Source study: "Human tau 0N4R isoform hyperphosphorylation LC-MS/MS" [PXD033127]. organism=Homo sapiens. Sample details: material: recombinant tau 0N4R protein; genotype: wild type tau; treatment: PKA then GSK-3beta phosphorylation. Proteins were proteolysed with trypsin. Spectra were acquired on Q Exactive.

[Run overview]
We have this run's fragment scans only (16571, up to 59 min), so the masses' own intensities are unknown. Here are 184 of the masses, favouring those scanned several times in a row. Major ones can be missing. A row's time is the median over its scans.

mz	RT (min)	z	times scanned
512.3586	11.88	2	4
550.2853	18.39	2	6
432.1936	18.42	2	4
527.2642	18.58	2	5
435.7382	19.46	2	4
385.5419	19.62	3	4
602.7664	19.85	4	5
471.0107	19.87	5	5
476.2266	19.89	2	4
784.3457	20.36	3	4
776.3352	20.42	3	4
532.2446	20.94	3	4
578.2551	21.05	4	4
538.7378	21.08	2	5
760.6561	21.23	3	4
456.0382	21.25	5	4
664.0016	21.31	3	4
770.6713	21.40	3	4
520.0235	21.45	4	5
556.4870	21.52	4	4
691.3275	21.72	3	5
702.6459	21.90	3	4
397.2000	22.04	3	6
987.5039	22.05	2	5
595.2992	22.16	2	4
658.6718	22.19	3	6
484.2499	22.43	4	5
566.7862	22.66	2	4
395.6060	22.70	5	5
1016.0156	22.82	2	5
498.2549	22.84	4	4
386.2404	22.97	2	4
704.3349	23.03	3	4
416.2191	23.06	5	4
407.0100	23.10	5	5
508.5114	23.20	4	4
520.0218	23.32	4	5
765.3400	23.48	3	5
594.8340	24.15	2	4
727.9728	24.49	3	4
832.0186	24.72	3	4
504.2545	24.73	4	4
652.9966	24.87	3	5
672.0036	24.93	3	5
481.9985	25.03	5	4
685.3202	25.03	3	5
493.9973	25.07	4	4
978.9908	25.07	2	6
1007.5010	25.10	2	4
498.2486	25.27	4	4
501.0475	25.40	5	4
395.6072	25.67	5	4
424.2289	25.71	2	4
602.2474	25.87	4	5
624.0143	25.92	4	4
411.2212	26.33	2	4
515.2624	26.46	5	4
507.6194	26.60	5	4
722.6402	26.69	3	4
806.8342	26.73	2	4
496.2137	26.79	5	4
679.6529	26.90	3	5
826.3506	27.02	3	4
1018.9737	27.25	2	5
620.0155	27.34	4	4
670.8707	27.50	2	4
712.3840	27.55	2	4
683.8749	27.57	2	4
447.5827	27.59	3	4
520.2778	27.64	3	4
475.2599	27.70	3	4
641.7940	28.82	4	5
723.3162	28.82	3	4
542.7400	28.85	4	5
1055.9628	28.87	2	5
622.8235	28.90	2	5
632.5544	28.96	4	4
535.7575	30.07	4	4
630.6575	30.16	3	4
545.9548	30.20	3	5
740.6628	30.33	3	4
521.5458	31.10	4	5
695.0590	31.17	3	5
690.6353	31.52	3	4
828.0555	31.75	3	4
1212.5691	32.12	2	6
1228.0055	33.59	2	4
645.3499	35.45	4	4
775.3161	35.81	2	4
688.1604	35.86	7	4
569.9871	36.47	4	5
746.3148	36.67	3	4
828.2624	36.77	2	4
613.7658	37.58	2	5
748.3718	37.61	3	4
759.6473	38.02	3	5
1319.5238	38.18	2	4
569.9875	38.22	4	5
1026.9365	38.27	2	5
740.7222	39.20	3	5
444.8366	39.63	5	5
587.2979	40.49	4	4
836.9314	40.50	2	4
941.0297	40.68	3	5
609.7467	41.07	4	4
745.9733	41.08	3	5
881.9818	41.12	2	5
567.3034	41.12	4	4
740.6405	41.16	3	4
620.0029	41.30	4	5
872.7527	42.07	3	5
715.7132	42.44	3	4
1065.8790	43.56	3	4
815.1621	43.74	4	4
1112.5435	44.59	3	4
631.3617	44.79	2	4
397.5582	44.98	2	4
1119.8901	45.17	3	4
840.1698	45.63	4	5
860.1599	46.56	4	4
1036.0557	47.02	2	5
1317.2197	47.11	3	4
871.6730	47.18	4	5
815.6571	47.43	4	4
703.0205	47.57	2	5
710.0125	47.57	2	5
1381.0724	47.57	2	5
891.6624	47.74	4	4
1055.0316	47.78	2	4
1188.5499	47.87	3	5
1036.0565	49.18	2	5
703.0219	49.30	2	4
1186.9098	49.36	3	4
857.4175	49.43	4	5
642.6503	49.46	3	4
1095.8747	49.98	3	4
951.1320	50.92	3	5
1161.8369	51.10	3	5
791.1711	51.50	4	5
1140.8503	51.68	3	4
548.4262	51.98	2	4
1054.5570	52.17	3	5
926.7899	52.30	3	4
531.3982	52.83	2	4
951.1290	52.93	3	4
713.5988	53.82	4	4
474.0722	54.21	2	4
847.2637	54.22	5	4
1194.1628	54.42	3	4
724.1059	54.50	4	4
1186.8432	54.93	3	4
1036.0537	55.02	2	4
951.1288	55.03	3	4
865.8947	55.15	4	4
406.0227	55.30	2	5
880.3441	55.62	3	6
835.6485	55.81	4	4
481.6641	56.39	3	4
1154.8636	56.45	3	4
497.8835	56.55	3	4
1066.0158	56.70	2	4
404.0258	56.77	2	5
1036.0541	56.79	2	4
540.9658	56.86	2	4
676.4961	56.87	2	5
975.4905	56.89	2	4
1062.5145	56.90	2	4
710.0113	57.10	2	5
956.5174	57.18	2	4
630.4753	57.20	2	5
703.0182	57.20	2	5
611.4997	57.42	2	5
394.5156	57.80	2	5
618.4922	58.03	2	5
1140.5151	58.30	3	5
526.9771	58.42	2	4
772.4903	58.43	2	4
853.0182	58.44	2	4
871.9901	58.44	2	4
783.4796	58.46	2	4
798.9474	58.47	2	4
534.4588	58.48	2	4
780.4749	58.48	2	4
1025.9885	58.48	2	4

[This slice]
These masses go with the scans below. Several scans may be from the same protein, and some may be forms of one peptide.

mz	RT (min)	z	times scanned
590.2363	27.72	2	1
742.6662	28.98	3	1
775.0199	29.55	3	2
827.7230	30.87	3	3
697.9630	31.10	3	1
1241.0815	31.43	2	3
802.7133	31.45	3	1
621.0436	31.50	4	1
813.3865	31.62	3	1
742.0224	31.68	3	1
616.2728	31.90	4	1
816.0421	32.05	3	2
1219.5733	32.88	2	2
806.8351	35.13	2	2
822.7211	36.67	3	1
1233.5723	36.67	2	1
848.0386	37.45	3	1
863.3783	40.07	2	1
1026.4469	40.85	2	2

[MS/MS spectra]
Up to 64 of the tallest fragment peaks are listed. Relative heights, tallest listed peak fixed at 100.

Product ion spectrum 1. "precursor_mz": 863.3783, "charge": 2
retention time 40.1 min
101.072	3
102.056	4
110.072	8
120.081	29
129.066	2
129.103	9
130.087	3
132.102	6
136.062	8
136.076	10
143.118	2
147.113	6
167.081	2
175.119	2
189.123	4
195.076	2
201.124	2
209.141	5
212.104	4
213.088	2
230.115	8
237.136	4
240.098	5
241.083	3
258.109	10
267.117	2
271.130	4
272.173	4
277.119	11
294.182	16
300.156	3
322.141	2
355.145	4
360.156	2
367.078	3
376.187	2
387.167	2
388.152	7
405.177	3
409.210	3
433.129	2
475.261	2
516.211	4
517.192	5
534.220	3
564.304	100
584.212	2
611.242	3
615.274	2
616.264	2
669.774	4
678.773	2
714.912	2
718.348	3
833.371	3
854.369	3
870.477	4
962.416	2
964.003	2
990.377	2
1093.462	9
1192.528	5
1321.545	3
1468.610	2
Candidate sequences:
- QEFEVMEDHAGTYGL 99%
Protein: Microtubule-associated protein tau (MAPT, P10636)
Identified fragments:
  132.102 y1+ +L
  189.123 y2+ +G
  718.348 y7+
  833.371 y8+ +D
  962.416 y9+ +E
  1093.462 y10+ +M
  1192.528 y11+ +V
  258.109 b2+ +QE
  405.177 b3+ +F
  534.220 b4+ +E
  240.098 b2-H2O+
  241.083 b2-NH3+
  387.167 b3-H2O+
  388.152 b3-NH3+
  516.211 b4-H2O+
  517.192 b4-NH3+
  615.274 b5-H2O+
  616.264 b5-NH3+
  990.377 b8-H2O+
  678.773 b12-H2O++
  101.072 a1+
  230.115 a2+
  854.369 precursor-H2O++
  322.141 internal GTY
  360.156 internal EVM
  376.187 internal FEV
  102.056 imm(E)
  110.072 imm(H)
  120.081 imm(F)
  136.076 imm(Y)

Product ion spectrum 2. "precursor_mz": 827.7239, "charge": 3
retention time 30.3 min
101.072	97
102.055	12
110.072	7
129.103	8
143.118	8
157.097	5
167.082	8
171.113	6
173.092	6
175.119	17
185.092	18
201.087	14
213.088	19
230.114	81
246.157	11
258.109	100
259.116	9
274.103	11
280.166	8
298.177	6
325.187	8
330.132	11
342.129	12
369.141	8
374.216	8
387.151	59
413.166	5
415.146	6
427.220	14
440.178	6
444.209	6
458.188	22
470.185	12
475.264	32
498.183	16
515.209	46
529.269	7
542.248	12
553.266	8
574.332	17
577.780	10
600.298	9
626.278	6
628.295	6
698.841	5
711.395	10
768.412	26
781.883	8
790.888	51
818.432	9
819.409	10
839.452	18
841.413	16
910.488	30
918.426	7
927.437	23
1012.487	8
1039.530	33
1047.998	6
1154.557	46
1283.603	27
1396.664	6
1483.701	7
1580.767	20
Candidate sequences:
- [+57.0215]-AEEAGIGDTPSLEDEAAGHVTQAR 65%
Protein: a variant or close relative of Microtubule-associated protein tau (MAPT, P10636), if the peptide is right
Identified fragments:
  175.119 y1+ +R
  246.157 y2+ +A
  374.216 y3+ +Q
  475.264 y4+ +T
  574.332 y5+ +V
  711.395 y6+ +H
  768.412 y7+ +G
  839.452 y8+ +A
  910.488 y9+ +A
  1039.530 y10+ +E
  1154.557 y11+ +D
  577.780 y11++
  1283.603 y12+ +E
  698.841 y13++ +L
  1483.701 y14+ +S
  1580.767 y15+ +P
  790.888 y15++
  841.413 y16++ +T
  927.437 y18++ +GD
  1012.487 y20++ +GI
  1047.998 y21++ +A
  258.109 b2+ +[+57.0215]-AE
  387.151 b3+ +E
  458.188 b4+ +A
  515.209 b5+ +G
  628.295 b6+ +I
  781.883 y15-H2O++
  918.426 y18-H2O++
  369.141 b3-H2O+
  440.178 b4-H2O+
  101.072 a1+
  230.114 a2+
  600.298 a6+
  143.118 internal GI-CO
  157.097 internal PS-CO
  167.082 internal PS-H2O
  171.113 internal GI
  173.092 internal EA-CO
  185.092 internal PS
  201.087 internal EA
  274.103 internal GDT
  280.166 internal PSL-H2O
  298.177 internal PSL
  330.132 internal EEA
  427.220 internal PSLE
  542.248 internal PSLED
  102.055 imm(E)
  110.072 imm(H)

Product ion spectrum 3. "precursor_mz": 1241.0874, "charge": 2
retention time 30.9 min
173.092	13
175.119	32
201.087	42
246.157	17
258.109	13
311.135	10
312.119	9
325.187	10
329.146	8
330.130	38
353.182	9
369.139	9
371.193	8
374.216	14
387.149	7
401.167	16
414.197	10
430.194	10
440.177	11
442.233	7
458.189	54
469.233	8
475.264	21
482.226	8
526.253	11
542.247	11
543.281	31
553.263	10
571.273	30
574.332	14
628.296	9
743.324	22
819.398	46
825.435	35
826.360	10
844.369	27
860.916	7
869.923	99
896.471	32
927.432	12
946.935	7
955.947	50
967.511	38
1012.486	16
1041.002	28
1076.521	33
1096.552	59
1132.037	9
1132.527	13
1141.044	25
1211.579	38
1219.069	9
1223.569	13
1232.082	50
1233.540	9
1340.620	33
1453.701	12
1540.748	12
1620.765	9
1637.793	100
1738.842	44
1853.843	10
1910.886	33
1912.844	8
Candidate sequences:
- AEEAGIGDTPSLEDEAAGH[+57.0215]VTQAR 75%
Protein: a variant or close relative of Microtubule-associated protein tau (MAPT, P10636), if the peptide is right
Identified fragments:
  175.119 y1+ +R
  246.157 y2+ +A
  374.216 y3+ +Q
  475.264 y4+ +T
  574.332 y5+ +V
  825.435 y7+ +GH[+57.0215]
  896.471 y8+ +A
  967.511 y9+ +A
  1096.552 y10+ +E
  1211.579 y11+ +D
  1340.620 y12+ +E
  1453.701 y13+ +L
  1540.748 y14+ +S
  1637.793 y15+ +P
  819.398 y15++
  1738.842 y16+ +T
  869.923 y16++
  927.432 y17++ +D
  1910.886 y18+ +G
  955.947 y18++
  1012.486 y19++ +I
  1041.002 y20++ +G
  1076.521 y21++ +A
  1141.044 y22++ +E
  201.087 b2+ +AE
  330.130 b3+ +E
  401.167 b4+ +A
  458.189 b5+ +G
  571.273 b6+ +I
  628.296 b7+ +G
  743.324 b8+ +D
  844.369 b9+ +T
  1620.765 y15-NH3+
  860.916 y16-H2O++
  946.935 y18-H2O++
  1132.037 y22-H2O++
  1132.527 y22-NH3++
  312.119 b3-H2O+
  440.177 b5-H2O+
  553.263 b6-H2O+
  826.360 b9-H2O+
  173.092 a2+
  430.194 a5+
  543.281 a6+
  1232.082 precursor-H2O++
  258.109 internal EAG
  329.146 internal EAAG
  371.193 internal EAGI
  387.149 internal EEAG
  542.247 internal PSLED

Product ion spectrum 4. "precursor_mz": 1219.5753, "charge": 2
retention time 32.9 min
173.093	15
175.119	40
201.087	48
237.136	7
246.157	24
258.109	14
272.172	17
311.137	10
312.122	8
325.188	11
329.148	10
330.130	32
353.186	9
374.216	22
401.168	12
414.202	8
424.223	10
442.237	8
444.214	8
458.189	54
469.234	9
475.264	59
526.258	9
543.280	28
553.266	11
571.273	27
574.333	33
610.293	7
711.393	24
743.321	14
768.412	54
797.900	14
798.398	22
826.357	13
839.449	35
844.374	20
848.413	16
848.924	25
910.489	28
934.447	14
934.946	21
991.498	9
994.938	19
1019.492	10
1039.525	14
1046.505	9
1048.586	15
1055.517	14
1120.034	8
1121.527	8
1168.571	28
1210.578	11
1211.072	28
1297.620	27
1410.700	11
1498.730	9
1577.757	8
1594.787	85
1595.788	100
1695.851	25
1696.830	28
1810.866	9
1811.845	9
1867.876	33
Candidate sequences: not identified

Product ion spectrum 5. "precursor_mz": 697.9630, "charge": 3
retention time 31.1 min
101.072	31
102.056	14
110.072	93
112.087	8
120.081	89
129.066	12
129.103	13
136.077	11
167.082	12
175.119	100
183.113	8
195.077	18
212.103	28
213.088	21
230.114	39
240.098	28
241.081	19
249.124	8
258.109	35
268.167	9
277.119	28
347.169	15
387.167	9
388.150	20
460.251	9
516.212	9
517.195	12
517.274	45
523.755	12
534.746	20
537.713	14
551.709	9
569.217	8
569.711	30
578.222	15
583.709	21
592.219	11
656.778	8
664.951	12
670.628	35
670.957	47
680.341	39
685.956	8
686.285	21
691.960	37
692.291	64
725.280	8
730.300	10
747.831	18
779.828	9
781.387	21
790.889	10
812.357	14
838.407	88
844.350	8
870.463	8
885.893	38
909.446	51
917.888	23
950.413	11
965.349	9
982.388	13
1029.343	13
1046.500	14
Candidate sequences:
- QEFEVM[+15.9949]EDHAGTYGLGDR and a sodium ion in place of a proton (+21.982 Da), position not fixed by the fragments 90%
Protein: Microtubule-associated protein tau (MAPT, P10636)
Identified fragments:
  175.119 y1+ +R
  347.169 y3+ +GD
  460.251 y4+ +L
  517.274 y5+ +G
  680.341 y6+ +Y
  781.387 y7+ +T
  838.407 y8+ +G
  909.446 y9+ +A
  1046.500 y10+ +H
  523.755 y10++
  656.778 y12++ +E[+21.9819]D
  730.300 y13++ +M[+15.9949]
  779.828 y14++ +V
  844.350 y15++ +E
  917.888 y16++ +F
  258.109 b2+ +QE
  592.219 b9++
  747.831 y14-CH4SO++
  812.357 y15-CH4SO++
  885.893 y16-CH4SO++
  240.098 b2-H2O+
  241.081 b2-NH3+
  387.167 b3-H2O+
  388.150 b3-NH3+
  516.212 b4-H2O+
  517.195 b4-NH3+
  1029.343 b8-NH3+
  583.709 b9-NH3++
  101.072 a1+
  230.114 a2+
  691.960 precursor-H2O+++
  692.291 precursor-NH3+++
  129.066 internal AG
  249.124 internal EF-CO
  277.119 internal EF
  102.056 imm(E)
  110.072 imm(H)
  112.087 imm(R-NH3)
  120.081 imm(F)
  136.077 imm(Y)

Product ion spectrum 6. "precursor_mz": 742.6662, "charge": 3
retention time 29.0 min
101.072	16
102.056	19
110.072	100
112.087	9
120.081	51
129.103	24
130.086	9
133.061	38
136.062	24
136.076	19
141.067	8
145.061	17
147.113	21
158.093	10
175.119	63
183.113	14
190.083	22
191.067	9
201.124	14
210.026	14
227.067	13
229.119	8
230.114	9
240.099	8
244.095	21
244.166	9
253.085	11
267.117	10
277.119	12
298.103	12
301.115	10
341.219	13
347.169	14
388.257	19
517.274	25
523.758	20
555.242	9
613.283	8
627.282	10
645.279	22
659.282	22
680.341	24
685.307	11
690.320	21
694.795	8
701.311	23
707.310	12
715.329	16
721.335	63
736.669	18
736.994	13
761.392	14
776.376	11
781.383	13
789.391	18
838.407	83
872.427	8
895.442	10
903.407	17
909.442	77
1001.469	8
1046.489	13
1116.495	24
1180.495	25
Against scan 5, the neutral mass is about 134.11 Da heavier. Recurring here: scan 5's y3+, y5+, y6+, y7+, y8+, y9+, y10+ and y10++. Moved by the same mass, divided by the ion's charge: that scan's b9++ to 659.282 (b10++ here).
Candidate sequences:
- RQEFEVM[+15.9949]EDHAGTYGLGDR 99%
Protein: Microtubule-associated protein tau (MAPT, P10636)
Identified fragments:
  175.119 y1+ +R
  347.169 y3+ +GD
  517.274 y5+ +GL
  680.341 y6+ +Y
  781.383 y7+ +T
  838.407 y8+ +G
  909.442 y9+ +A
  1046.489 y10+ +H
  523.758 y10++
  690.320 b5+
  789.391 b6+ +V
  1180.495 b9+ +M[+15.9949]ED
  659.282 b10++ +H
  694.795 b11++ +A
  158.093 y1-NH3+
  872.427 b7-CH4SO+
  1001.469 b8-CH4SO+
  1116.495 b9-CH4SO+
  761.392 a6+
  721.335 precursor-CH4SO+++
  736.669 precursor-H2O+++
  736.994 precursor-NH3+++
  201.124 internal EV-CO
  229.119 internal EV
  230.114 internal AGT
  277.119 internal EF
  101.072 imm(Q)
  102.056 imm(E)
  110.072 imm(H)
  112.087 imm(R-NH3)
  120.081 imm(F)
  136.076 imm(Y)

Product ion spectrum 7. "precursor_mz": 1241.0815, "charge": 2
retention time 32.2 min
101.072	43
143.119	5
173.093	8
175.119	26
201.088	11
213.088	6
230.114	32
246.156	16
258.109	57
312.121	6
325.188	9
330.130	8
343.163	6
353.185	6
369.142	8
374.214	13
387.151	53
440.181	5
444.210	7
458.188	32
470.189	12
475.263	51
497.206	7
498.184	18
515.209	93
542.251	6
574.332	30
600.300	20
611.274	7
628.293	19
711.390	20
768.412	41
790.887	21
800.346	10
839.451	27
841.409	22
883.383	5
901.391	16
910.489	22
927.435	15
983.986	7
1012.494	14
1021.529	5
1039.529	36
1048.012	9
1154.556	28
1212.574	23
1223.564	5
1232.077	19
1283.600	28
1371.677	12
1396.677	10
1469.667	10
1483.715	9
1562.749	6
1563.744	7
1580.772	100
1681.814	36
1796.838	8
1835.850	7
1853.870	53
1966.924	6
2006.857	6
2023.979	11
Candidate sequences:
- [+57.0215]-AEEAGIGDTPSLEDEAAGHVTQAR 65%
- AE[+57.0215]EAGIGDTPSLEDEAAGHVTQAR 5%
The peaks do not settle the modification site.
Protein: a variant or close relative of Microtubule-associated protein tau (MAPT, P10636), if the peptide is right
Identified fragments, taking the likeliest candidate:
  175.119 y1+ +R
  246.156 y2+ +A
  374.214 y3+ +Q
  475.263 y4+ +T
  574.332 y5+ +V
  711.390 y6+ +H
  768.412 y7+ +G
  839.451 y8+ +A
  910.489 y9+ +A
  1039.529 y10+ +E
  1154.556 y11+ +D
  1283.600 y12+ +E
  1396.677 y13+ +L
  1483.715 y14+ +S
  1580.772 y15+ +P
  790.887 y15++
  1681.814 y16+ +T
  841.409 y16++
  1796.838 y17+ +D
  1853.870 y18+ +G
  927.435 y18++
  983.986 y19++ +I
  2023.979 y20+ +G
  1012.494 y20++
  1048.012 y21++ +A
  258.109 b2+ +[+57.0215]-AE
  387.151 b3+ +E
  458.188 b4+ +A
  515.209 b5+ +G
  628.293 b6+ +I
  800.346 b8+ +GD
  901.391 b9+ +T
  1021.529 y10-H2O+
  1562.749 y15-H2O+
  1563.744 y15-NH3+
  1835.850 y18-H2O+
  369.142 b3-H2O+
  440.181 b4-H2O+
  497.206 b5-H2O+
  883.383 b9-H2O+
  101.072 a1+
  230.114 a2+
  600.300 a6+
  1232.077 precursor-H2O++
  173.093 internal EA-CO
  201.088 internal EA
  312.121 internal EEA-H2O
  330.130 internal EEA
  343.163 internal GIGD

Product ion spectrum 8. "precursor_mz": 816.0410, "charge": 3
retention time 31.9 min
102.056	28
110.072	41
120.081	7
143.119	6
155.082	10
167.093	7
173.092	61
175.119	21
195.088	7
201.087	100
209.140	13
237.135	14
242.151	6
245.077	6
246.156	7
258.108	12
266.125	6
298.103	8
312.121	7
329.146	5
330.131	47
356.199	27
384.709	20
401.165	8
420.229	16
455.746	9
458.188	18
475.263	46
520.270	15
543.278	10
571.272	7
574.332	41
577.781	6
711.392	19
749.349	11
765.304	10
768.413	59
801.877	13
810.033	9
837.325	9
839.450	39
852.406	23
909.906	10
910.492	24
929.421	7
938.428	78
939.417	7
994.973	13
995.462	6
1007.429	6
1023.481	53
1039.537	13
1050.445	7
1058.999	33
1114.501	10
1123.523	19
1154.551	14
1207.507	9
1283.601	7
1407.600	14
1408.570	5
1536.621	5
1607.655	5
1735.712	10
Candidate sequences:
- AEEAGIGDTPSLEDEAAGHVTQAR plus a sodium ion in place of a proton (+21.982 Da), site not determined 90%
Protein: a variant or close relative of Microtubule-associated protein tau (MAPT, P10636)
Identified fragments:
  175.119 y1+ +R
  246.156 y2+ +A
  475.263 y4+ +TQ
  574.332 y5+ +V
  711.392 y6+ +H
  356.199 y6++
  768.413 y7+ +G
  384.709 y7++
  839.450 y8+ +A
  420.229 y8++
  910.492 y9+ +A
  455.746 y9++
  1039.537 y10+ +E
  520.270 y10++
  1154.551 y11+ +D
  577.781 y11++
  1283.601 y12+ +E
  938.428 y18++
  994.973 y19++ +I
  1023.481 y20++ +G
  1058.999 y21++ +A
  1123.523 y22++ +E
  749.349 y22+++
  201.087 b2+ +AE
  330.131 b3+ +E
  401.165 b4+ +A
  458.188 b5+ +G
  571.272 b6+ +I
  765.304 b8+ +GD[+21.9819]
  1050.445 b11+ +TPS
  1407.600 b14+ +LED
  1536.621 b15+ +E
  1607.655 b16+ +A
  929.421 y18-H2O++
  312.121 b3-H2O+
  173.092 a2+
  543.278 a6+
  810.033 precursor-H2O+++
  167.093 internal GH-CO
  195.088 internal GH
  209.140 internal HV-CO
  237.135 internal HV
  242.151 internal AGI
  245.077 internal ED
  258.108 internal EAG
  266.125 internal AGH
  329.146 internal EAAG
  102.056 imm(E)
  110.072 imm(H)

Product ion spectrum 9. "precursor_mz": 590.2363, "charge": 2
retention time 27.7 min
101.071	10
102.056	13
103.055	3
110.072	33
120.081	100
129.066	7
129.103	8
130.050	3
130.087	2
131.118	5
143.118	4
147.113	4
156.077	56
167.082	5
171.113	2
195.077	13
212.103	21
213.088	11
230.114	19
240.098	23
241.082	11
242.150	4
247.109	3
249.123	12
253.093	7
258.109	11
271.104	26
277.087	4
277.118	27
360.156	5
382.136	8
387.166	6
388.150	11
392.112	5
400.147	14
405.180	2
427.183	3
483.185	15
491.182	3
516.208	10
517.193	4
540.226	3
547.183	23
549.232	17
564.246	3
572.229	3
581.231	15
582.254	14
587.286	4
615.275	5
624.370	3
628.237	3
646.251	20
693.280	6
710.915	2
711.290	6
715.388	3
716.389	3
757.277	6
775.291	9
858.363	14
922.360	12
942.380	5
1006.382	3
Relative to scan 1, the neutral mass is about 546.28 Da lighter. Shared peaks include that scan's b2+ and b3+. Moved by the same mass: scan 1's y10+ to 547.183 (y4+ here), y11+ to 646.251 (y5+ here).
Candidate sequences:
- QEFEVM[+15.9949]EDH 99%
Protein: Microtubule-associated protein tau (MAPT, P10636)
Identified fragments:
  156.077 y1+ +H
  271.104 y2+ +D
  400.147 y3+ +E
  547.183 y4+ +M[+15.9949]
  646.251 y5+ +V
  775.291 y6+ +E
  388.150 y6++
  922.360 y7+ +F
  258.109 b2+ +QE
  405.180 b3+ +F
  253.093 y2-H2O+
  382.136 y3-H2O+
  483.185 y4-CH4SO+
  582.254 y5-CH4SO+
  628.237 y5-H2O+
  711.290 y6-CH4SO+
  757.277 y6-H2O+
  858.363 y7-CH4SO+
  240.098 b2-H2O+
  241.082 b2-NH3+
  387.166 b3-H2O+
  516.208 b4-H2O+
  517.193 b4-NH3+
  615.275 b5-H2O+
  1006.382 b8-H2O+
  101.071 a1+
  230.114 a2+
  581.231 precursor-H2O++
  247.109 internal VM[+15.9949]
  249.123 internal EF-CO
  277.087 internal M[+15.9949]E
  277.118 internal EF
  392.112 internal M[+15.9949]ED
  491.182 internal VM[+15.9949]ED
  102.056 imm(E)
  110.072 imm(H)
  120.081 imm(F)

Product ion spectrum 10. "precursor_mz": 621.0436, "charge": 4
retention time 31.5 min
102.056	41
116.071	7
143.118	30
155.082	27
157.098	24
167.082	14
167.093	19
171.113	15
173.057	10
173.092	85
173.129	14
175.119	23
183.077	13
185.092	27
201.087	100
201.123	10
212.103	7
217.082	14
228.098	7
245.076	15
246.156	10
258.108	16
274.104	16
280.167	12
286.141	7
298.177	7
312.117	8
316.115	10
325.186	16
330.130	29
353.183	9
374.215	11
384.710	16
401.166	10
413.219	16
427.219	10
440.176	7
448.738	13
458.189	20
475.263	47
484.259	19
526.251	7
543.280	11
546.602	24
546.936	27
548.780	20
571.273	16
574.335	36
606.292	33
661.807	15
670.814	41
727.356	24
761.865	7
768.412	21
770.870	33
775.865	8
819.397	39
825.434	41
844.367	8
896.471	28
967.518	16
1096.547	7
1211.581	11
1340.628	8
Against scan 8, this peptide measures about 35.04 Da heavier. Recurring here: that scan's b3+, b4+, b5+, b6+, y1+, y2+, y4+ and y5+.
Candidate sequences:
- AEEAGIGDTPSLEDEAAGH[+57.0215]VTQAR 90%
Protein: a variant or close relative of Microtubule-associated protein tau (MAPT, P10636)
Identified fragments:
  175.119 y1+ +R
  246.156 y2+ +A
  374.215 y3+ +Q
  475.263 y4+ +T
  574.335 y5+ +V
  768.412 y6+ +H[+57.0215]
  384.710 y6++
  825.434 y7+ +G
  413.219 y7++
  896.471 y8+ +A
  448.738 y8++
  484.259 y9++ +A
  1096.547 y10+ +E
  548.780 y10++
  1211.581 y11+ +D
  606.292 y11++
  1340.628 y12+ +E
  670.814 y12++
  727.356 y13++ +L
  770.870 y14++ +S
  819.397 y15++ +P
  546.602 y15+++
  201.087 b2+ +AE
  330.130 b3+ +E
  401.166 b4+ +A
  458.189 b5+ +G
  571.273 b6+ +I
  844.367 b9+ +GDT
  661.807 y12-H2O++
  761.865 y14-H2O++
  183.077 b2-H2O+
  312.117 b3-H2O+
  440.176 b5-H2O+
  173.092 a2+
  543.280 a6+
  143.118 internal GI-CO
  157.098 internal PS-CO
  167.082 internal PS-H2O
  171.113 internal GI
  173.057 internal GD
  173.129 internal SL-CO
  185.092 internal PS
  201.123 internal SL
  217.082 internal DT
  245.076 internal ED
  258.108 internal EAG
  274.104 internal GDT
  280.167 internal PSL-H2O
  286.141 internal IGD
  298.177 internal PSL
  316.115 internal DEA
  427.219 internal PSLE
  102.056 imm(E)
  546.936 y15+++ M+1

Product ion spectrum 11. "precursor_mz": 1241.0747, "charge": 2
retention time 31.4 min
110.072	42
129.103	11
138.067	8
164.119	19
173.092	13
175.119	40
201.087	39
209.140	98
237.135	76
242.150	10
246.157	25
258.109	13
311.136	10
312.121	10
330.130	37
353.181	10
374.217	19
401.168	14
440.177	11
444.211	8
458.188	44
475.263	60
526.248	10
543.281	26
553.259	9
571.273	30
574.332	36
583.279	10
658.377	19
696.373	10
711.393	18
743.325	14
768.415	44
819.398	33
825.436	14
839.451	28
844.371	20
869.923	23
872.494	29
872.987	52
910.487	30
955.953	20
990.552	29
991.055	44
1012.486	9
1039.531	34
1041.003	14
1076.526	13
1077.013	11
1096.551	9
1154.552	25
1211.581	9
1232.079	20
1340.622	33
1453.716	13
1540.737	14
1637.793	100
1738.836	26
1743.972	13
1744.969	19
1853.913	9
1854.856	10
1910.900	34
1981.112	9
Candidate sequences:
- AEEAGIGDTPSLED[+57.0215]EAAGHVTQAR 35%
- AEEAGIGDTPSLE[+57.0215]DEAAGHVTQAR 35%
- AEEAGIGDTPSLEDE[+57.0215]AAGHVTQAR 5%
The peaks do not settle the modification site.
Protein: a variant or close relative of Microtubule-associated protein tau (MAPT, P10636), if the peptide is right
Identified fragments, taking the likeliest candidate:
  175.119 y1+ +R
  246.157 y2+ +A
  374.217 y3+ +Q
  475.263 y4+ +T
  574.332 y5+ +V
  711.393 y6+ +H
  768.415 y7+ +G
  839.451 y8+ +A
  910.487 y9+ +A
  1039.531 y10+ +E
  1211.581 y11+ +D[+57.0215]
  1340.622 y12+ +E
  1453.716 y13+ +L
  1540.737 y14+ +S
  1637.793 y15+ +P
  819.398 y15++
  1738.836 y16+ +T
  869.923 y16++
  1910.900 y18+ +GD
  955.953 y18++
  1012.486 y19++ +I
  1041.003 y20++ +G
  1076.526 y21++ +A
  201.087 b2+ +AE
  330.130 b3+ +E
  401.168 b4+ +A
  458.188 b5+ +G
  571.273 b6+ +I
  743.325 b8+ +GD
  844.371 b9+ +T
  312.121 b3-H2O+
  440.177 b5-H2O+
  553.259 b6-H2O+
  173.092 a2+
  543.281 a6+
  1232.079 precursor-H2O++
  209.140 internal HV-CO
  237.135 internal HV
  242.150 internal AGI
  258.109 internal EAG
  110.072 imm(H)

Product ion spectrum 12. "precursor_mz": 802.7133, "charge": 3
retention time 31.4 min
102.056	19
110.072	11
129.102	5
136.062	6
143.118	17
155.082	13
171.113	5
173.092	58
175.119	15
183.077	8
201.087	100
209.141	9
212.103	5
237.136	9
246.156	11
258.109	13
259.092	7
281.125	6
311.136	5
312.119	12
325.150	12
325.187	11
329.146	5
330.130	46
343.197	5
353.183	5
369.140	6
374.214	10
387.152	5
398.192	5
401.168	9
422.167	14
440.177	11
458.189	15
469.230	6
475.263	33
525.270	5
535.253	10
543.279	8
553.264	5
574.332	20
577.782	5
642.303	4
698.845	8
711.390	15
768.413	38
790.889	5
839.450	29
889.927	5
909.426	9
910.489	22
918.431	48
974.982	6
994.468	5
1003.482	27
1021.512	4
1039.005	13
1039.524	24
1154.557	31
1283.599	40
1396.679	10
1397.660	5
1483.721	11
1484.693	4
Relative to scan 10, the neutral mass is about 75.03 Da lighter. Shared peaks include scan 10's b3+, b4+, b5+, y1+, y2+, y3+, y4+ and y5+.
Candidate sequences:
- AEEAGIGD[-18.0106]TPSLEDEAAGHVTQAR 65%
- AEEAGIGDT[-18.0106]PSLEDEAAGHVTQAR 25%
The peaks do not settle the modification site.
Protein: a variant or close relative of Microtubule-associated protein tau (MAPT, P10636)
Identified fragments, taking the likeliest candidate:
  175.119 y1+ +R
  246.156 y2+ +A
  374.214 y3+ +Q
  475.263 y4+ +T
  574.332 y5+ +V
  711.390 y6+ +H
  768.413 y7+ +G
  839.450 y8+ +A
  910.489 y9+ +A
  1039.524 y10+ +E
  1154.557 y11+ +D
  577.782 y11++
  1283.599 y12+ +E
  642.303 y12++
  1396.679 y13+ +L
  698.845 y13++
  1483.721 y14+ +S
  790.889 y15++ +P
  889.927 y17++ +D[-18.0106]T
  918.431 y18++ +G
  974.982 y19++ +I
  1003.482 y20++ +G
  1039.005 y21++ +A
  201.087 b2+ +AE
  330.130 b3+ +E
  401.168 b4+ +A
  458.189 b5+ +G
  1021.512 y10-H2O+
  909.426 y18-H2O++
  183.077 b2-H2O+
  312.119 b3-H2O+
  440.177 b5-H2O+
  553.264 b6-H2O+
  173.092 a2+
  143.118 internal GI-CO
  171.113 internal GI
  209.141 internal HV-CO
  237.136 internal HV
  258.109 internal EAG
  259.092 internal EE
  325.150 internal GIGD[-18.0106]
  329.146 internal EAAG
  387.152 internal EEAG
  102.056 imm(E)
  110.072 imm(H)

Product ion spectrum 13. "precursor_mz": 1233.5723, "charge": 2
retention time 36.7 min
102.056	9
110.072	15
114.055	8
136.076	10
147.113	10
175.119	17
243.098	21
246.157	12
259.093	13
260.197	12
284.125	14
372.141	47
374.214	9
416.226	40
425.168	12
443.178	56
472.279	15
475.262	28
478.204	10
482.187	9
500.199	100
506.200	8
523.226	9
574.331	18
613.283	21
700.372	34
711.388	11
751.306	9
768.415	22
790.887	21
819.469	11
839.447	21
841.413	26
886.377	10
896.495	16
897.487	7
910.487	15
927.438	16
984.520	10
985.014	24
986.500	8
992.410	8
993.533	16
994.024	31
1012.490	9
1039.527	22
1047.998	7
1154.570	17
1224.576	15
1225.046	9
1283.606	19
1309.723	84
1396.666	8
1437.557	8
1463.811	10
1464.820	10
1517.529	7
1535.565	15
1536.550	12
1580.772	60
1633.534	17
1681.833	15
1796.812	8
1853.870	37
Against scan 10, the neutral mass is about 15.02 Da lighter. The peaks in common include scan 10's y1+, y2+, y3+, y4+ and y5+. Moved by the same mass: scan 10's b5+ to 443.178 (b4+ here).
Candidate sequences:
- [+42.0106]-AEEAGIGDTPSLEDEAAGHVTQAR 90%
Protein: a variant or close relative of Microtubule-associated protein tau (MAPT, P10636)
Identified fragments:
  175.119 y1+ +R
  246.157 y2+ +A
  374.214 y3+ +Q
  475.262 y4+ +T
  574.331 y5+ +V
  711.388 y6+ +H
  768.415 y7+ +G
  839.447 y8+ +A
  910.487 y9+ +A
  1039.527 y10+ +E
  1154.570 y11+ +D
  1283.606 y12+ +E
  1396.666 y13+ +L
  1580.772 y15+ +PS
  790.887 y15++
  1681.833 y16+ +T
  841.413 y16++
  1853.870 y18+ +GD
  927.438 y18++
  1012.490 y20++ +GI
  1047.998 y21++ +A
  114.055 b1+ +[+42.0106]-A
  243.098 b2+ +E
  372.141 b3+ +E
  443.178 b4+ +A
  500.199 b5+ +G
  613.283 b6+ +I
  886.377 b9+ +GDT
  425.168 b4-H2O+
  482.187 b5-H2O+
  1224.576 precursor-H2O++
  1225.046 precursor-NH3++
  259.093 internal EE
  102.056 imm(E)
  110.072 imm(H)

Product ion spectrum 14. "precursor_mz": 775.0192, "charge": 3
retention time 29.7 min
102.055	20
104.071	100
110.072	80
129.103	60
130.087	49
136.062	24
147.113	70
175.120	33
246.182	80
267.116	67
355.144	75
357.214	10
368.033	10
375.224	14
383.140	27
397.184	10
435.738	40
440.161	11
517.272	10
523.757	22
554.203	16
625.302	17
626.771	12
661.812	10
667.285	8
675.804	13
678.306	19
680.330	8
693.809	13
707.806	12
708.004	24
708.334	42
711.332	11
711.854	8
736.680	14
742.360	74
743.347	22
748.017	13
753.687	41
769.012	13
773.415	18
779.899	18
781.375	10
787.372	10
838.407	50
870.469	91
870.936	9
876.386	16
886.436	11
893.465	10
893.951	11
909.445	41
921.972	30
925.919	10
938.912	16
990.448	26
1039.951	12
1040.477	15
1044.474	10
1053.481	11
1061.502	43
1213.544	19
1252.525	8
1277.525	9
Relative to scan 6, this peptide measures about 97.06 Da heavier. The peaks in common include that scan's y1+, y5+, y6+, y7+, y8+, y9+ and y10++. Moved by the same mass, divided by the ion's charge: scan 6's b5+ to 787.372 (b6+ here), b6+ to 886.436 (b7+ here), b10++ to 707.806 (b11++ here).
Candidate sequences:
- PRQEFEVM[+15.9949]EDHAGTYGLGDR 90%
Protein: Microtubule-associated protein tau (MAPT, P10636)
Identified fragments:
  175.120 y1+ +R
  517.272 y5+
  680.330 y6+ +Y
  781.375 y7+ +T
  838.407 y8+ +G
  909.445 y9+ +A
  523.757 y10++ +H
  787.372 b6+
  886.436 b7+ +V
  1277.525 b10+ +M[+15.9949]ED
  707.806 b11++ +H
  1213.544 b10-CH4SO+
  753.687 precursor-CH4SO+++
  769.012 precursor-H2O+++
  102.055 imm(E)
  110.072 imm(H)

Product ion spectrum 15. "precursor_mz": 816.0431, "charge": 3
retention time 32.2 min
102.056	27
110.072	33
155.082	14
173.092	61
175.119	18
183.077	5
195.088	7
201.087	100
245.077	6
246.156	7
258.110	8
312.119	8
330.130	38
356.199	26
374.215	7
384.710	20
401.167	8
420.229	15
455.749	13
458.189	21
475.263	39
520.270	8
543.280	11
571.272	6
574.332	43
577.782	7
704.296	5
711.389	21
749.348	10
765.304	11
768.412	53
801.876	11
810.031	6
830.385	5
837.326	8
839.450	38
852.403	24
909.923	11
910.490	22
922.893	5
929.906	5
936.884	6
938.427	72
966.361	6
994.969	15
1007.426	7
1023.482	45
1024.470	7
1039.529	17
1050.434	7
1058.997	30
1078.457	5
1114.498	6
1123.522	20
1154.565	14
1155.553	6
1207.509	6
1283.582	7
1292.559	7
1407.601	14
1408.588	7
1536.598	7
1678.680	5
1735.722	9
The same precursor as scan 8 and at about the same time. Recurring here: that scan's y11+, y11++, y18++, y19++, y20++, y21++, y22++ and y22+++.
Candidate sequences:
- AEEAGIGDTPSLEDEAAGHVTQAR and a sodium ion in place of a proton (+21.982 Da), position not fixed by the fragments 90%
Protein: a variant or close relative of Microtubule-associated protein tau (MAPT, P10636)
Identified fragments:
  175.119 y1+ +R
  246.156 y2+ +A
  374.215 y3+ +Q
  475.263 y4+ +T
  574.332 y5+ +V
  711.389 y6+ +H
  356.199 y6++
  768.412 y7+ +G
  384.710 y7++
  839.450 y8+ +A
  420.229 y8++
  910.490 y9+ +A
  455.749 y9++
  1039.529 y10+ +E
  520.270 y10++
  1154.565 y11+ +D
  577.782 y11++
  909.923 y17++
  938.427 y18++ +G
  994.969 y19++ +I
  1023.482 y20++ +G
  1058.997 y21++ +A
  1123.522 y22++ +E
  749.348 y22+++
  201.087 b2+ +AE
  330.130 b3+ +E
  401.167 b4+ +A
  458.189 b5+ +G
  571.272 b6+ +I
  765.304 b8+ +GD[+21.9819]
  1050.434 b11+ +TPS
  1292.559 b13+ +LE
  1407.601 b14+ +D
  1735.722 b18+
  929.906 y18-NH3++
  183.077 b2-H2O+
  312.119 b3-H2O+
  173.092 a2+
  543.280 a6+
  810.031 precursor-H2O+++
  195.088 internal GH
  245.077 internal ED
  258.110 internal EAG
  102.056 imm(E)
  110.072 imm(H)

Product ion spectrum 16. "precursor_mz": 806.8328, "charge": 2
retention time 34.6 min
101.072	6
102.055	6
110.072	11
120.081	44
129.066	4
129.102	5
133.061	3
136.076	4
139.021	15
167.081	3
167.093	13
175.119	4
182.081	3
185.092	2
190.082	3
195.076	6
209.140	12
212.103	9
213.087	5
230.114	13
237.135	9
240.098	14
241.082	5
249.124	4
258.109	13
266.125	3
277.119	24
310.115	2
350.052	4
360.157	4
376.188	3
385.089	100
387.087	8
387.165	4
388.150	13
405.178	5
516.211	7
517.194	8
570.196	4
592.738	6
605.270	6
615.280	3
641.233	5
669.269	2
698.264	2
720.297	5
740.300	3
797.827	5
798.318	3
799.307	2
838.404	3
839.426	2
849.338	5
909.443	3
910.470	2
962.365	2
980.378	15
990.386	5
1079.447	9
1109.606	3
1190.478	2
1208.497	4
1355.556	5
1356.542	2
Relative to scan 1, the neutral mass is about 113.09 Da lighter. Recurring here: scan 1's b2+ and b3+. Shifted by that mass: scan 1's y7+ to 605.270 (y6+ here), y8+ to 720.297 (y7+ here), y9+ to 849.338 (y8+ here), y10+ to 980.378 (y9+ here), y11+ to 1079.447 (y10+ here).
Candidate sequences:
- QEFEVMEDHAGTYG 99%
Protein: Microtubule-associated protein tau (MAPT, P10636)
Identified fragments:
  605.270 y6+
  720.297 y7+ +D
  849.338 y8+ +E
  980.378 y9+ +M
  1079.447 y10+ +V
  1208.497 y11+ +E
  1355.556 y12+ +F
  258.109 b2+ +QE
  405.178 b3+ +F
  962.365 y9-H2O+
  1190.478 y11-H2O+
  240.098 b2-H2O+
  241.082 b2-NH3+
  387.165 b3-H2O+
  388.150 b3-NH3+
  516.211 b4-H2O+
  517.194 b4-NH3+
  615.280 b5-H2O+
  990.386 b8-H2O+
  101.072 a1+
  230.114 a2+
  797.827 precursor-H2O++
  798.318 precursor-NH3++
  129.066 internal AG
  249.124 internal EF-CO
  266.125 internal HAG
  277.119 internal EF
  360.157 internal EVM
  376.188 internal FEV
  102.055 imm(E)
  110.072 imm(H)
  120.081 imm(F)
  136.076 imm(Y)

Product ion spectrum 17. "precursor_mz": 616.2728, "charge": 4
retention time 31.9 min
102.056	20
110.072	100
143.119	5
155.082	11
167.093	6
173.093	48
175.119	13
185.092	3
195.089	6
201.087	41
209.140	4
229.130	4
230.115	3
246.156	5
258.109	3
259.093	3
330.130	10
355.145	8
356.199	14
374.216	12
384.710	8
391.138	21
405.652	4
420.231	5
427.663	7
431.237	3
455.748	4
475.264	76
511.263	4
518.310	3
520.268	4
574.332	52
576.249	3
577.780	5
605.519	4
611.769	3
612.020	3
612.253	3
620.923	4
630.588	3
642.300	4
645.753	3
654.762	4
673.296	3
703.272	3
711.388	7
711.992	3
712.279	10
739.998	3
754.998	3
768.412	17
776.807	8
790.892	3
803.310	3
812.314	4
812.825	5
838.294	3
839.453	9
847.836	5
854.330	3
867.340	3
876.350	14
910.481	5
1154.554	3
Compared with scan 10, the neutral mass is about 19.08 Da lighter. Shared peaks include that scan's b2+, b3+, y1+, y2+, y3+, y4+ and y5+.
Candidate sequences:
- AEEAGIGDTPSLEDEAAGHVTQAR plus a calcium ion in place of two protons (+37.947 Da), site not determined 90%
Protein: a variant or close relative of Microtubule-associated protein tau (MAPT, P10636)
Identified fragments:
  175.119 y1+ +R
  246.156 y2+ +A
  374.216 y3+ +Q
  475.264 y4+ +T
  574.332 y5+ +V
  711.388 y6+ +H
  356.199 y6++
  768.412 y7+ +G
  384.710 y7++
  839.453 y8+ +A
  420.231 y8++
  910.481 y9+ +A
  455.748 y9++
  520.268 y10++ +E
  1154.554 y11+ +D
  577.780 y11++
  642.300 y12++ +E
  790.892 y15++ +PSL
  201.087 b2+ +AE
  330.130 b3+ +E
  229.130 y2-NH3+
  511.263 y10-H2O++
  173.093 a2+
  611.769 precursor-H2O++++
  612.020 precursor-NH3++++
  167.093 internal GH-CO
  185.092 internal PS
  195.089 internal GH
  230.115 internal TQ
  258.109 internal EAG
  259.093 internal EE
  102.056 imm(E)
  110.072 imm(H)

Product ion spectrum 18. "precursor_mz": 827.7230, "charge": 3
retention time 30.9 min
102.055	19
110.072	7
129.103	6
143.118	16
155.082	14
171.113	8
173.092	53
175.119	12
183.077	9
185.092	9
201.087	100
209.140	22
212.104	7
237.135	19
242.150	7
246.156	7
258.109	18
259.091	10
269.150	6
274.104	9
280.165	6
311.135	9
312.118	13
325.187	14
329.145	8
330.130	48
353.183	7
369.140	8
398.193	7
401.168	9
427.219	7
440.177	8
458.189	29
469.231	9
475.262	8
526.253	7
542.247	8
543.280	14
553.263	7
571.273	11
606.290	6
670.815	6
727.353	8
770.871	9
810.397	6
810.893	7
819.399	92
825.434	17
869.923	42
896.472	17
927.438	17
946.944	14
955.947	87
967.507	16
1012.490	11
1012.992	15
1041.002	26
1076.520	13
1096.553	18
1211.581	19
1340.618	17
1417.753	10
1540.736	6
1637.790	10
The same neutral mass as scan 10, in a different charge state. Recurring here: scan 10's y10+, y11+, y11++, y12+, y12++, y13++, y14++ and y15++.
Candidate sequences:
- AEEAGIGDTPSLEDEAAGH[+57.0215]VTQAR 70%
Protein: a variant or close relative of Microtubule-associated protein tau (MAPT, P10636), if the peptide is right
Identified fragments:
  175.119 y1+ +R
  246.156 y2+ +A
  475.262 y4+ +TQ
  825.434 y7+ +GH[+57.0215]V
  896.472 y8+ +A
  967.507 y9+ +A
  1096.553 y10+ +E
  1211.581 y11+ +D
  606.290 y11++
  1340.618 y12+ +E
  670.815 y12++
  727.353 y13++ +L
  1540.736 y14+ +S
  770.871 y14++
  1637.790 y15+ +P
  819.399 y15++
  869.923 y16++ +T
  927.438 y17++ +D
  955.947 y18++ +G
  1012.490 y19++ +I
  1041.002 y20++ +G
  1076.520 y21++ +A
  201.087 b2+ +AE
  330.130 b3+ +E
  401.168 b4+ +A
  458.189 b5+ +G
  571.273 b6+ +I
  810.397 y15-H2O++
  946.944 y18-H2O++
  183.077 b2-H2O+
  312.118 b3-H2O+
  440.177 b5-H2O+
  553.263 b6-H2O+
  173.092 a2+
  543.280 a6+
  143.118 internal GI-CO
  171.113 internal GI
  185.092 internal PS
  242.150 internal AGI
  258.109 internal EAG
  259.091 internal EE
  274.104 internal GDT
  329.145 internal EAAG
  427.219 internal PSLE
  542.247 internal PSLED
  102.055 imm(E)
  110.072 imm(H)
  810.893 y15-H2O++ M+1
  1012.992 y19++ M+1

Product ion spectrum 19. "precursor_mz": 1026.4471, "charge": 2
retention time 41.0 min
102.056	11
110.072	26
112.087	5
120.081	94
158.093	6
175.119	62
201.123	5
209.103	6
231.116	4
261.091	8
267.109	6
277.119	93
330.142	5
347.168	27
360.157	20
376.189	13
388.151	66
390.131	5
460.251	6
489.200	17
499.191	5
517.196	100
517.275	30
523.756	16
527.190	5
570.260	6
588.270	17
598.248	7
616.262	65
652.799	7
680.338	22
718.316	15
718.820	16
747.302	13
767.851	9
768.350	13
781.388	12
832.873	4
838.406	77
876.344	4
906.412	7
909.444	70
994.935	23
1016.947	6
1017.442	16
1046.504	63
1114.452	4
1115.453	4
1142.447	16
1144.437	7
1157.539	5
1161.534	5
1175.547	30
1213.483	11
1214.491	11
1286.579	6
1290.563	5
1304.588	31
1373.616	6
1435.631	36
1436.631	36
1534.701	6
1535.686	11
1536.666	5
Against scan 5, the neutral mass is about 39.99 Da lighter. Shared peaks include that scan's y4+, y5+, y6+, y7+, y8+, y9+, y10+ and y10++.
Candidate sequences:
- QEFE[-18.0106]VM[+15.9949]EDHAGTYGLGDR 70%
- QEFEVM[+15.9949]E[-18.0106]DHAGTYGLGDR 10%
- QE[-18.0106]FEVM[+15.9949]EDHAGTYGLGDR 5%
The peaks do not settle the modification site.
Protein: Microtubule-associated protein tau (MAPT, P10636)
Identified fragments, taking the likeliest candidate:
  175.119 y1+ +R
  347.168 y3+ +GD
  460.251 y4+ +L
  517.275 y5+ +G
  680.338 y6+ +Y
  781.388 y7+ +T
  838.406 y8+ +G
  909.444 y9+ +A
  1046.504 y10+ +H
  523.756 y10++
  1161.534 y11+ +D
  1290.563 y12+ +E
  1536.666 y14+ +VM[+15.9949]
  1214.491 b10+
  158.093 y1-NH3+
  330.142 y3-NH3+
  1373.616 y13-CH4SO+
  388.151 b3-NH3+
  598.248 b5-NH3+
  1017.442 precursor-H2O++
  209.103 internal HA
  277.119 internal EF
  102.056 imm(E)
  110.072 imm(H)
  112.087 imm(R-NH3)
  120.081 imm(F)

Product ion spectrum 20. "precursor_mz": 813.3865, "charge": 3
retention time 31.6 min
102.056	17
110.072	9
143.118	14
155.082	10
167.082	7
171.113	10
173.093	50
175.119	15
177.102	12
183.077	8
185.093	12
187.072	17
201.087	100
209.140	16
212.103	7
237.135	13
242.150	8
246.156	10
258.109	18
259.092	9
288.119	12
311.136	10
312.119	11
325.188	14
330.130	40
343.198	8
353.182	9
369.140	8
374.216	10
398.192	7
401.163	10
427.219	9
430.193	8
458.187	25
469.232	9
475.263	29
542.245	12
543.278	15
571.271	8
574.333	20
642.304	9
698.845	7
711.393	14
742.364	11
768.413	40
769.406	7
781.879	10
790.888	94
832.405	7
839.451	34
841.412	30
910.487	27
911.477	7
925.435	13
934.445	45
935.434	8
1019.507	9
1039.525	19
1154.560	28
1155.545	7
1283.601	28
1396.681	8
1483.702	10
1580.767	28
Candidate sequences: none found

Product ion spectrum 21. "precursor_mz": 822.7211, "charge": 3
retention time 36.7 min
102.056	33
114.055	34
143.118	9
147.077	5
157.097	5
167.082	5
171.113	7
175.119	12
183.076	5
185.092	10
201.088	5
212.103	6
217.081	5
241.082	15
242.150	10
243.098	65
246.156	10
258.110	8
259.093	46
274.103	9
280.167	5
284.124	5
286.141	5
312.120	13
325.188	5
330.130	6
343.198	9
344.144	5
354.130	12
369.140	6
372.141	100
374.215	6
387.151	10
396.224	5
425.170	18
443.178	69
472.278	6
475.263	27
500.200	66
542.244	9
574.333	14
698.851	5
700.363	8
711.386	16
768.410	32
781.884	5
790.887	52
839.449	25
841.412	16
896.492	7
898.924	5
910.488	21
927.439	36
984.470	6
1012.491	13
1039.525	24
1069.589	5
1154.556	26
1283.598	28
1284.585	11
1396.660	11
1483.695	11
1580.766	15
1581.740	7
The same neutral mass as scan 13, in a different charge state and at about the same time. Shared peaks include that scan's y10+, y11+, y12+, y15+, y15++, y16++, y18++ and y20++.
Candidate sequences:
- [+42.0106]-AEEAGIGDTPSLEDEAAGHVTQAR 90%
Protein: a variant or close relative of Microtubule-associated protein tau (MAPT, P10636)
Identified fragments:
  175.119 y1+ +R
  246.156 y2+ +A
  374.215 y3+ +Q
  475.263 y4+ +T
  574.333 y5+ +V
  711.386 y6+ +H
  768.410 y7+ +G
  839.449 y8+ +A
  910.488 y9+ +A
  1039.525 y10+ +E
  1154.556 y11+ +D
  1283.598 y12+ +E
  698.851 y13++ +L
  1580.766 y15+ +PS
  790.887 y15++
  841.412 y16++ +T
  898.924 y17++ +D
  927.439 y18++ +G
  1012.491 y20++ +GI
  114.055 b1+ +[+42.0106]-A
  243.098 b2+ +E
  372.141 b3+ +E
  443.178 b4+ +A
  500.200 b5+ +G
  781.884 y15-H2O++
  354.130 b3-H2O+
  425.170 b4-H2O+
  344.144 a3+
  143.118 internal GI-CO
  157.097 internal PS-CO
  167.082 internal PS-H2O
  171.113 internal GI
  183.076 internal EA-H2O
  185.092 internal PS
  201.088 internal EA
  217.081 internal DT
  241.082 internal EE-H2O
  242.150 internal AGI
  258.110 internal EAG
  259.093 internal EE
  274.103 internal GDT
  286.141 internal IGD
  312.120 internal EEA-H2O
  330.130 internal EEA
  387.151 internal EEAG
  542.244 internal PSLED
  102.056 imm(E)

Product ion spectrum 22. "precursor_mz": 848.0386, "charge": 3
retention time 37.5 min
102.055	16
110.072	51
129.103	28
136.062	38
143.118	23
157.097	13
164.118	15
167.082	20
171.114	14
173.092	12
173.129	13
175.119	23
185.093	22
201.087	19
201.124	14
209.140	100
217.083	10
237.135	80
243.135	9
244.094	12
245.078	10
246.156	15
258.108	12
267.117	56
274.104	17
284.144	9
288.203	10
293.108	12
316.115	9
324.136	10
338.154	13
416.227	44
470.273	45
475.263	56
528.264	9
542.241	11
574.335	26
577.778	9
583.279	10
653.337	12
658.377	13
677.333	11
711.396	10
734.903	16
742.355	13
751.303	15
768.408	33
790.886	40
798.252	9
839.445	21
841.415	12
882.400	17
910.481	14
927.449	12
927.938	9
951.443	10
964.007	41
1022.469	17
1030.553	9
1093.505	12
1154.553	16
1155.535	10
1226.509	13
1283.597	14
Candidate sequences:
- REAGIGDT[+79.9663]PS[+79.9663]LEDEAAGHVTQAR picked at isotope +2 90%
Protein: a variant or close relative of Microtubule-associated protein tau (MAPT, P10636)
Identified fragments:
  175.119 y1+ +R
  246.156 y2+ +A
  475.263 y4+ +TQ
  574.335 y5+ +V
  711.396 y6+ +H
  768.408 y7+ +G
  839.445 y8+ +A
  910.481 y9+ +A
  1154.553 y11+ +DE
  577.778 y11++
  1283.597 y12+ +E
  284.144 b6-NH3++
  258.108 internal EAG
  316.115 internal DEA
  102.055 imm(E)
  110.072 imm(H)

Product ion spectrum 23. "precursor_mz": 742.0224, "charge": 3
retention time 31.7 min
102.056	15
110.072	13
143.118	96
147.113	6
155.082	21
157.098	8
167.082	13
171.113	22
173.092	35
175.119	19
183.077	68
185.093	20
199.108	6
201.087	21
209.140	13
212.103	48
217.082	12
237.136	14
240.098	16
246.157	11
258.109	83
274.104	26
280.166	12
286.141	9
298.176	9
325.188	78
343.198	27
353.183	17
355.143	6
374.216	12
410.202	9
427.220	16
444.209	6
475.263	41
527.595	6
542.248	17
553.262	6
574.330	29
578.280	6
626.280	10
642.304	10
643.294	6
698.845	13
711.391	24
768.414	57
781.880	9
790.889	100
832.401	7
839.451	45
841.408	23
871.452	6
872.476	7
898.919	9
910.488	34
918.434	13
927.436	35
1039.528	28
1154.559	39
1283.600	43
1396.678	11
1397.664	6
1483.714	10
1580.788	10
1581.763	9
Compared with scan 10, this peptide measures about 257.10 Da lighter. Recurring here: scan 10's y1+, y2+, y3+, y4+ and y5+. Moved by the same mass: that scan's b5+ to 201.087 (b2+ here), y10+ to 839.451 (y8+ here).
Candidate sequences:
- EAGIGDTPSLEDEAAGHVTQAR 99%
Protein: a variant or close relative of Microtubule-associated protein tau (MAPT, P10636)
Identified fragments:
  175.119 y1+ +R
  246.157 y2+ +A
  374.216 y3+ +Q
  475.263 y4+ +T
  574.330 y5+ +V
  711.391 y6+ +H
  768.414 y7+ +G
  839.451 y8+ +A
  910.488 y9+ +A
  1039.528 y10+ +E
  1154.559 y11+ +D
  1283.600 y12+ +E
  642.304 y12++
  1396.678 y13+ +L
  698.845 y13++
  1483.714 y14+ +S
  790.889 y15++ +P
  841.408 y16++ +T
  898.919 y17++ +D
  927.436 y18++ +G
  201.087 b2+ +EA
  258.109 b3+ +G
  781.880 y15-H2O++
  832.401 y16-H2O++
  918.434 y18-H2O++
  183.077 b2-H2O+
  240.098 b3-H2O+
  353.183 b4-H2O+
  410.202 b5-H2O+
  626.280 b7-H2O+
  102.056 a1+
  173.092 a2+
  143.118 internal GI-CO
  157.098 internal PS-CO
  167.082 internal PS-H2O
  171.113 internal GI
  185.093 internal PS
  199.108 internal TP
  209.140 internal HV-CO
  217.082 internal DT
  237.136 internal HV
  274.104 internal GDT
  280.166 internal PSL-H2O
  286.141 internal IGD
  298.176 internal PSL
  427.220 internal PSLE
  542.248 internal PSLED
  110.072 imm(H)

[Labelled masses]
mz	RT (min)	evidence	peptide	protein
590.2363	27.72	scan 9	QEFEVM[+15.9949]EDH	MAPT
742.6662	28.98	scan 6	RQEFEVM[+15.9949]EDHAGTYGLGDR	MAPT
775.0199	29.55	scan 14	PRQEFEVM[+15.9949]EDHAGTYGLGDR	MAPT
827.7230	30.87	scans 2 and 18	AEEAGIGDTPSLEDEAAGH[+57.0215]VTQAR (uncertain)	a variant or close relative of MAPT, if the peptide is right
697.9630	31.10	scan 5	QEFEVM[+15.9949]EDHAGTYGLGDR, carrying a sodium ion in place of a proton (+21.982 Da) at an undetermined site	MAPT
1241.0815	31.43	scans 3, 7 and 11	AEEAGIGDTPSLEDEAAGH[+57.0215]VTQAR (uncertain)	a variant or close relative of MAPT, if the peptide is right
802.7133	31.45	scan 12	AEEAGIGD[-18.0106]TPSLEDEAAGHVTQAR (site uncertain)	a variant or close relative of MAPT
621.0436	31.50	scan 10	AEEAGIGDTPSLEDEAAGH[+57.0215]VTQAR	a variant or close relative of MAPT
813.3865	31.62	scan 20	unknown	-
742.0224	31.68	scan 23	EAGIGDTPSLEDEAAGHVTQAR	a variant or close relative of MAPT
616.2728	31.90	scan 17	AEEAGIGDTPSLEDEAAGHVTQAR, carrying a calcium ion in place of two protons (+37.947 Da) at an undetermined site	a variant or close relative of MAPT
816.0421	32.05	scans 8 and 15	AEEAGIGDTPSLEDEAAGHVTQAR plus a sodium ion in place of a proton (+21.982 Da), site not determined	a variant or close relative of MAPT
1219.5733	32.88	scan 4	unknown	-
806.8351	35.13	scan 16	QEFEVMEDHAGTYG	MAPT
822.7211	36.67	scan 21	[+42.0106]-AEEAGIGDTPSLEDEAAGHVTQAR	a variant or close relative of MAPT
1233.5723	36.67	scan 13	[+42.0106]-AEEAGIGDTPSLEDEAAGHVTQAR	a variant or close relative of MAPT
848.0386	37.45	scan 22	REAGIGDT[+79.9663]PS[+79.9663]LEDEAAGHVTQAR picked at isotope +2	a variant or close relative of MAPT
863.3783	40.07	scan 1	QEFEVMEDHAGTYGL	MAPT
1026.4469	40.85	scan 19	QEFE[-18.0106]VM[+15.9949]EDHAGTYGLGDR (site uncertain)	MAPT

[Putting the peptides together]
- Scans 1, 5, 6, 8, 9, 10, 12, 13, 14, 15, 16, 17, 19, 21, 22 and 23: 9 peptides of Microtubule-associated protein tau (MAPT, P10636) or of its close relatives. Scans 2, 3, 7, 11 and 18 may belong here too.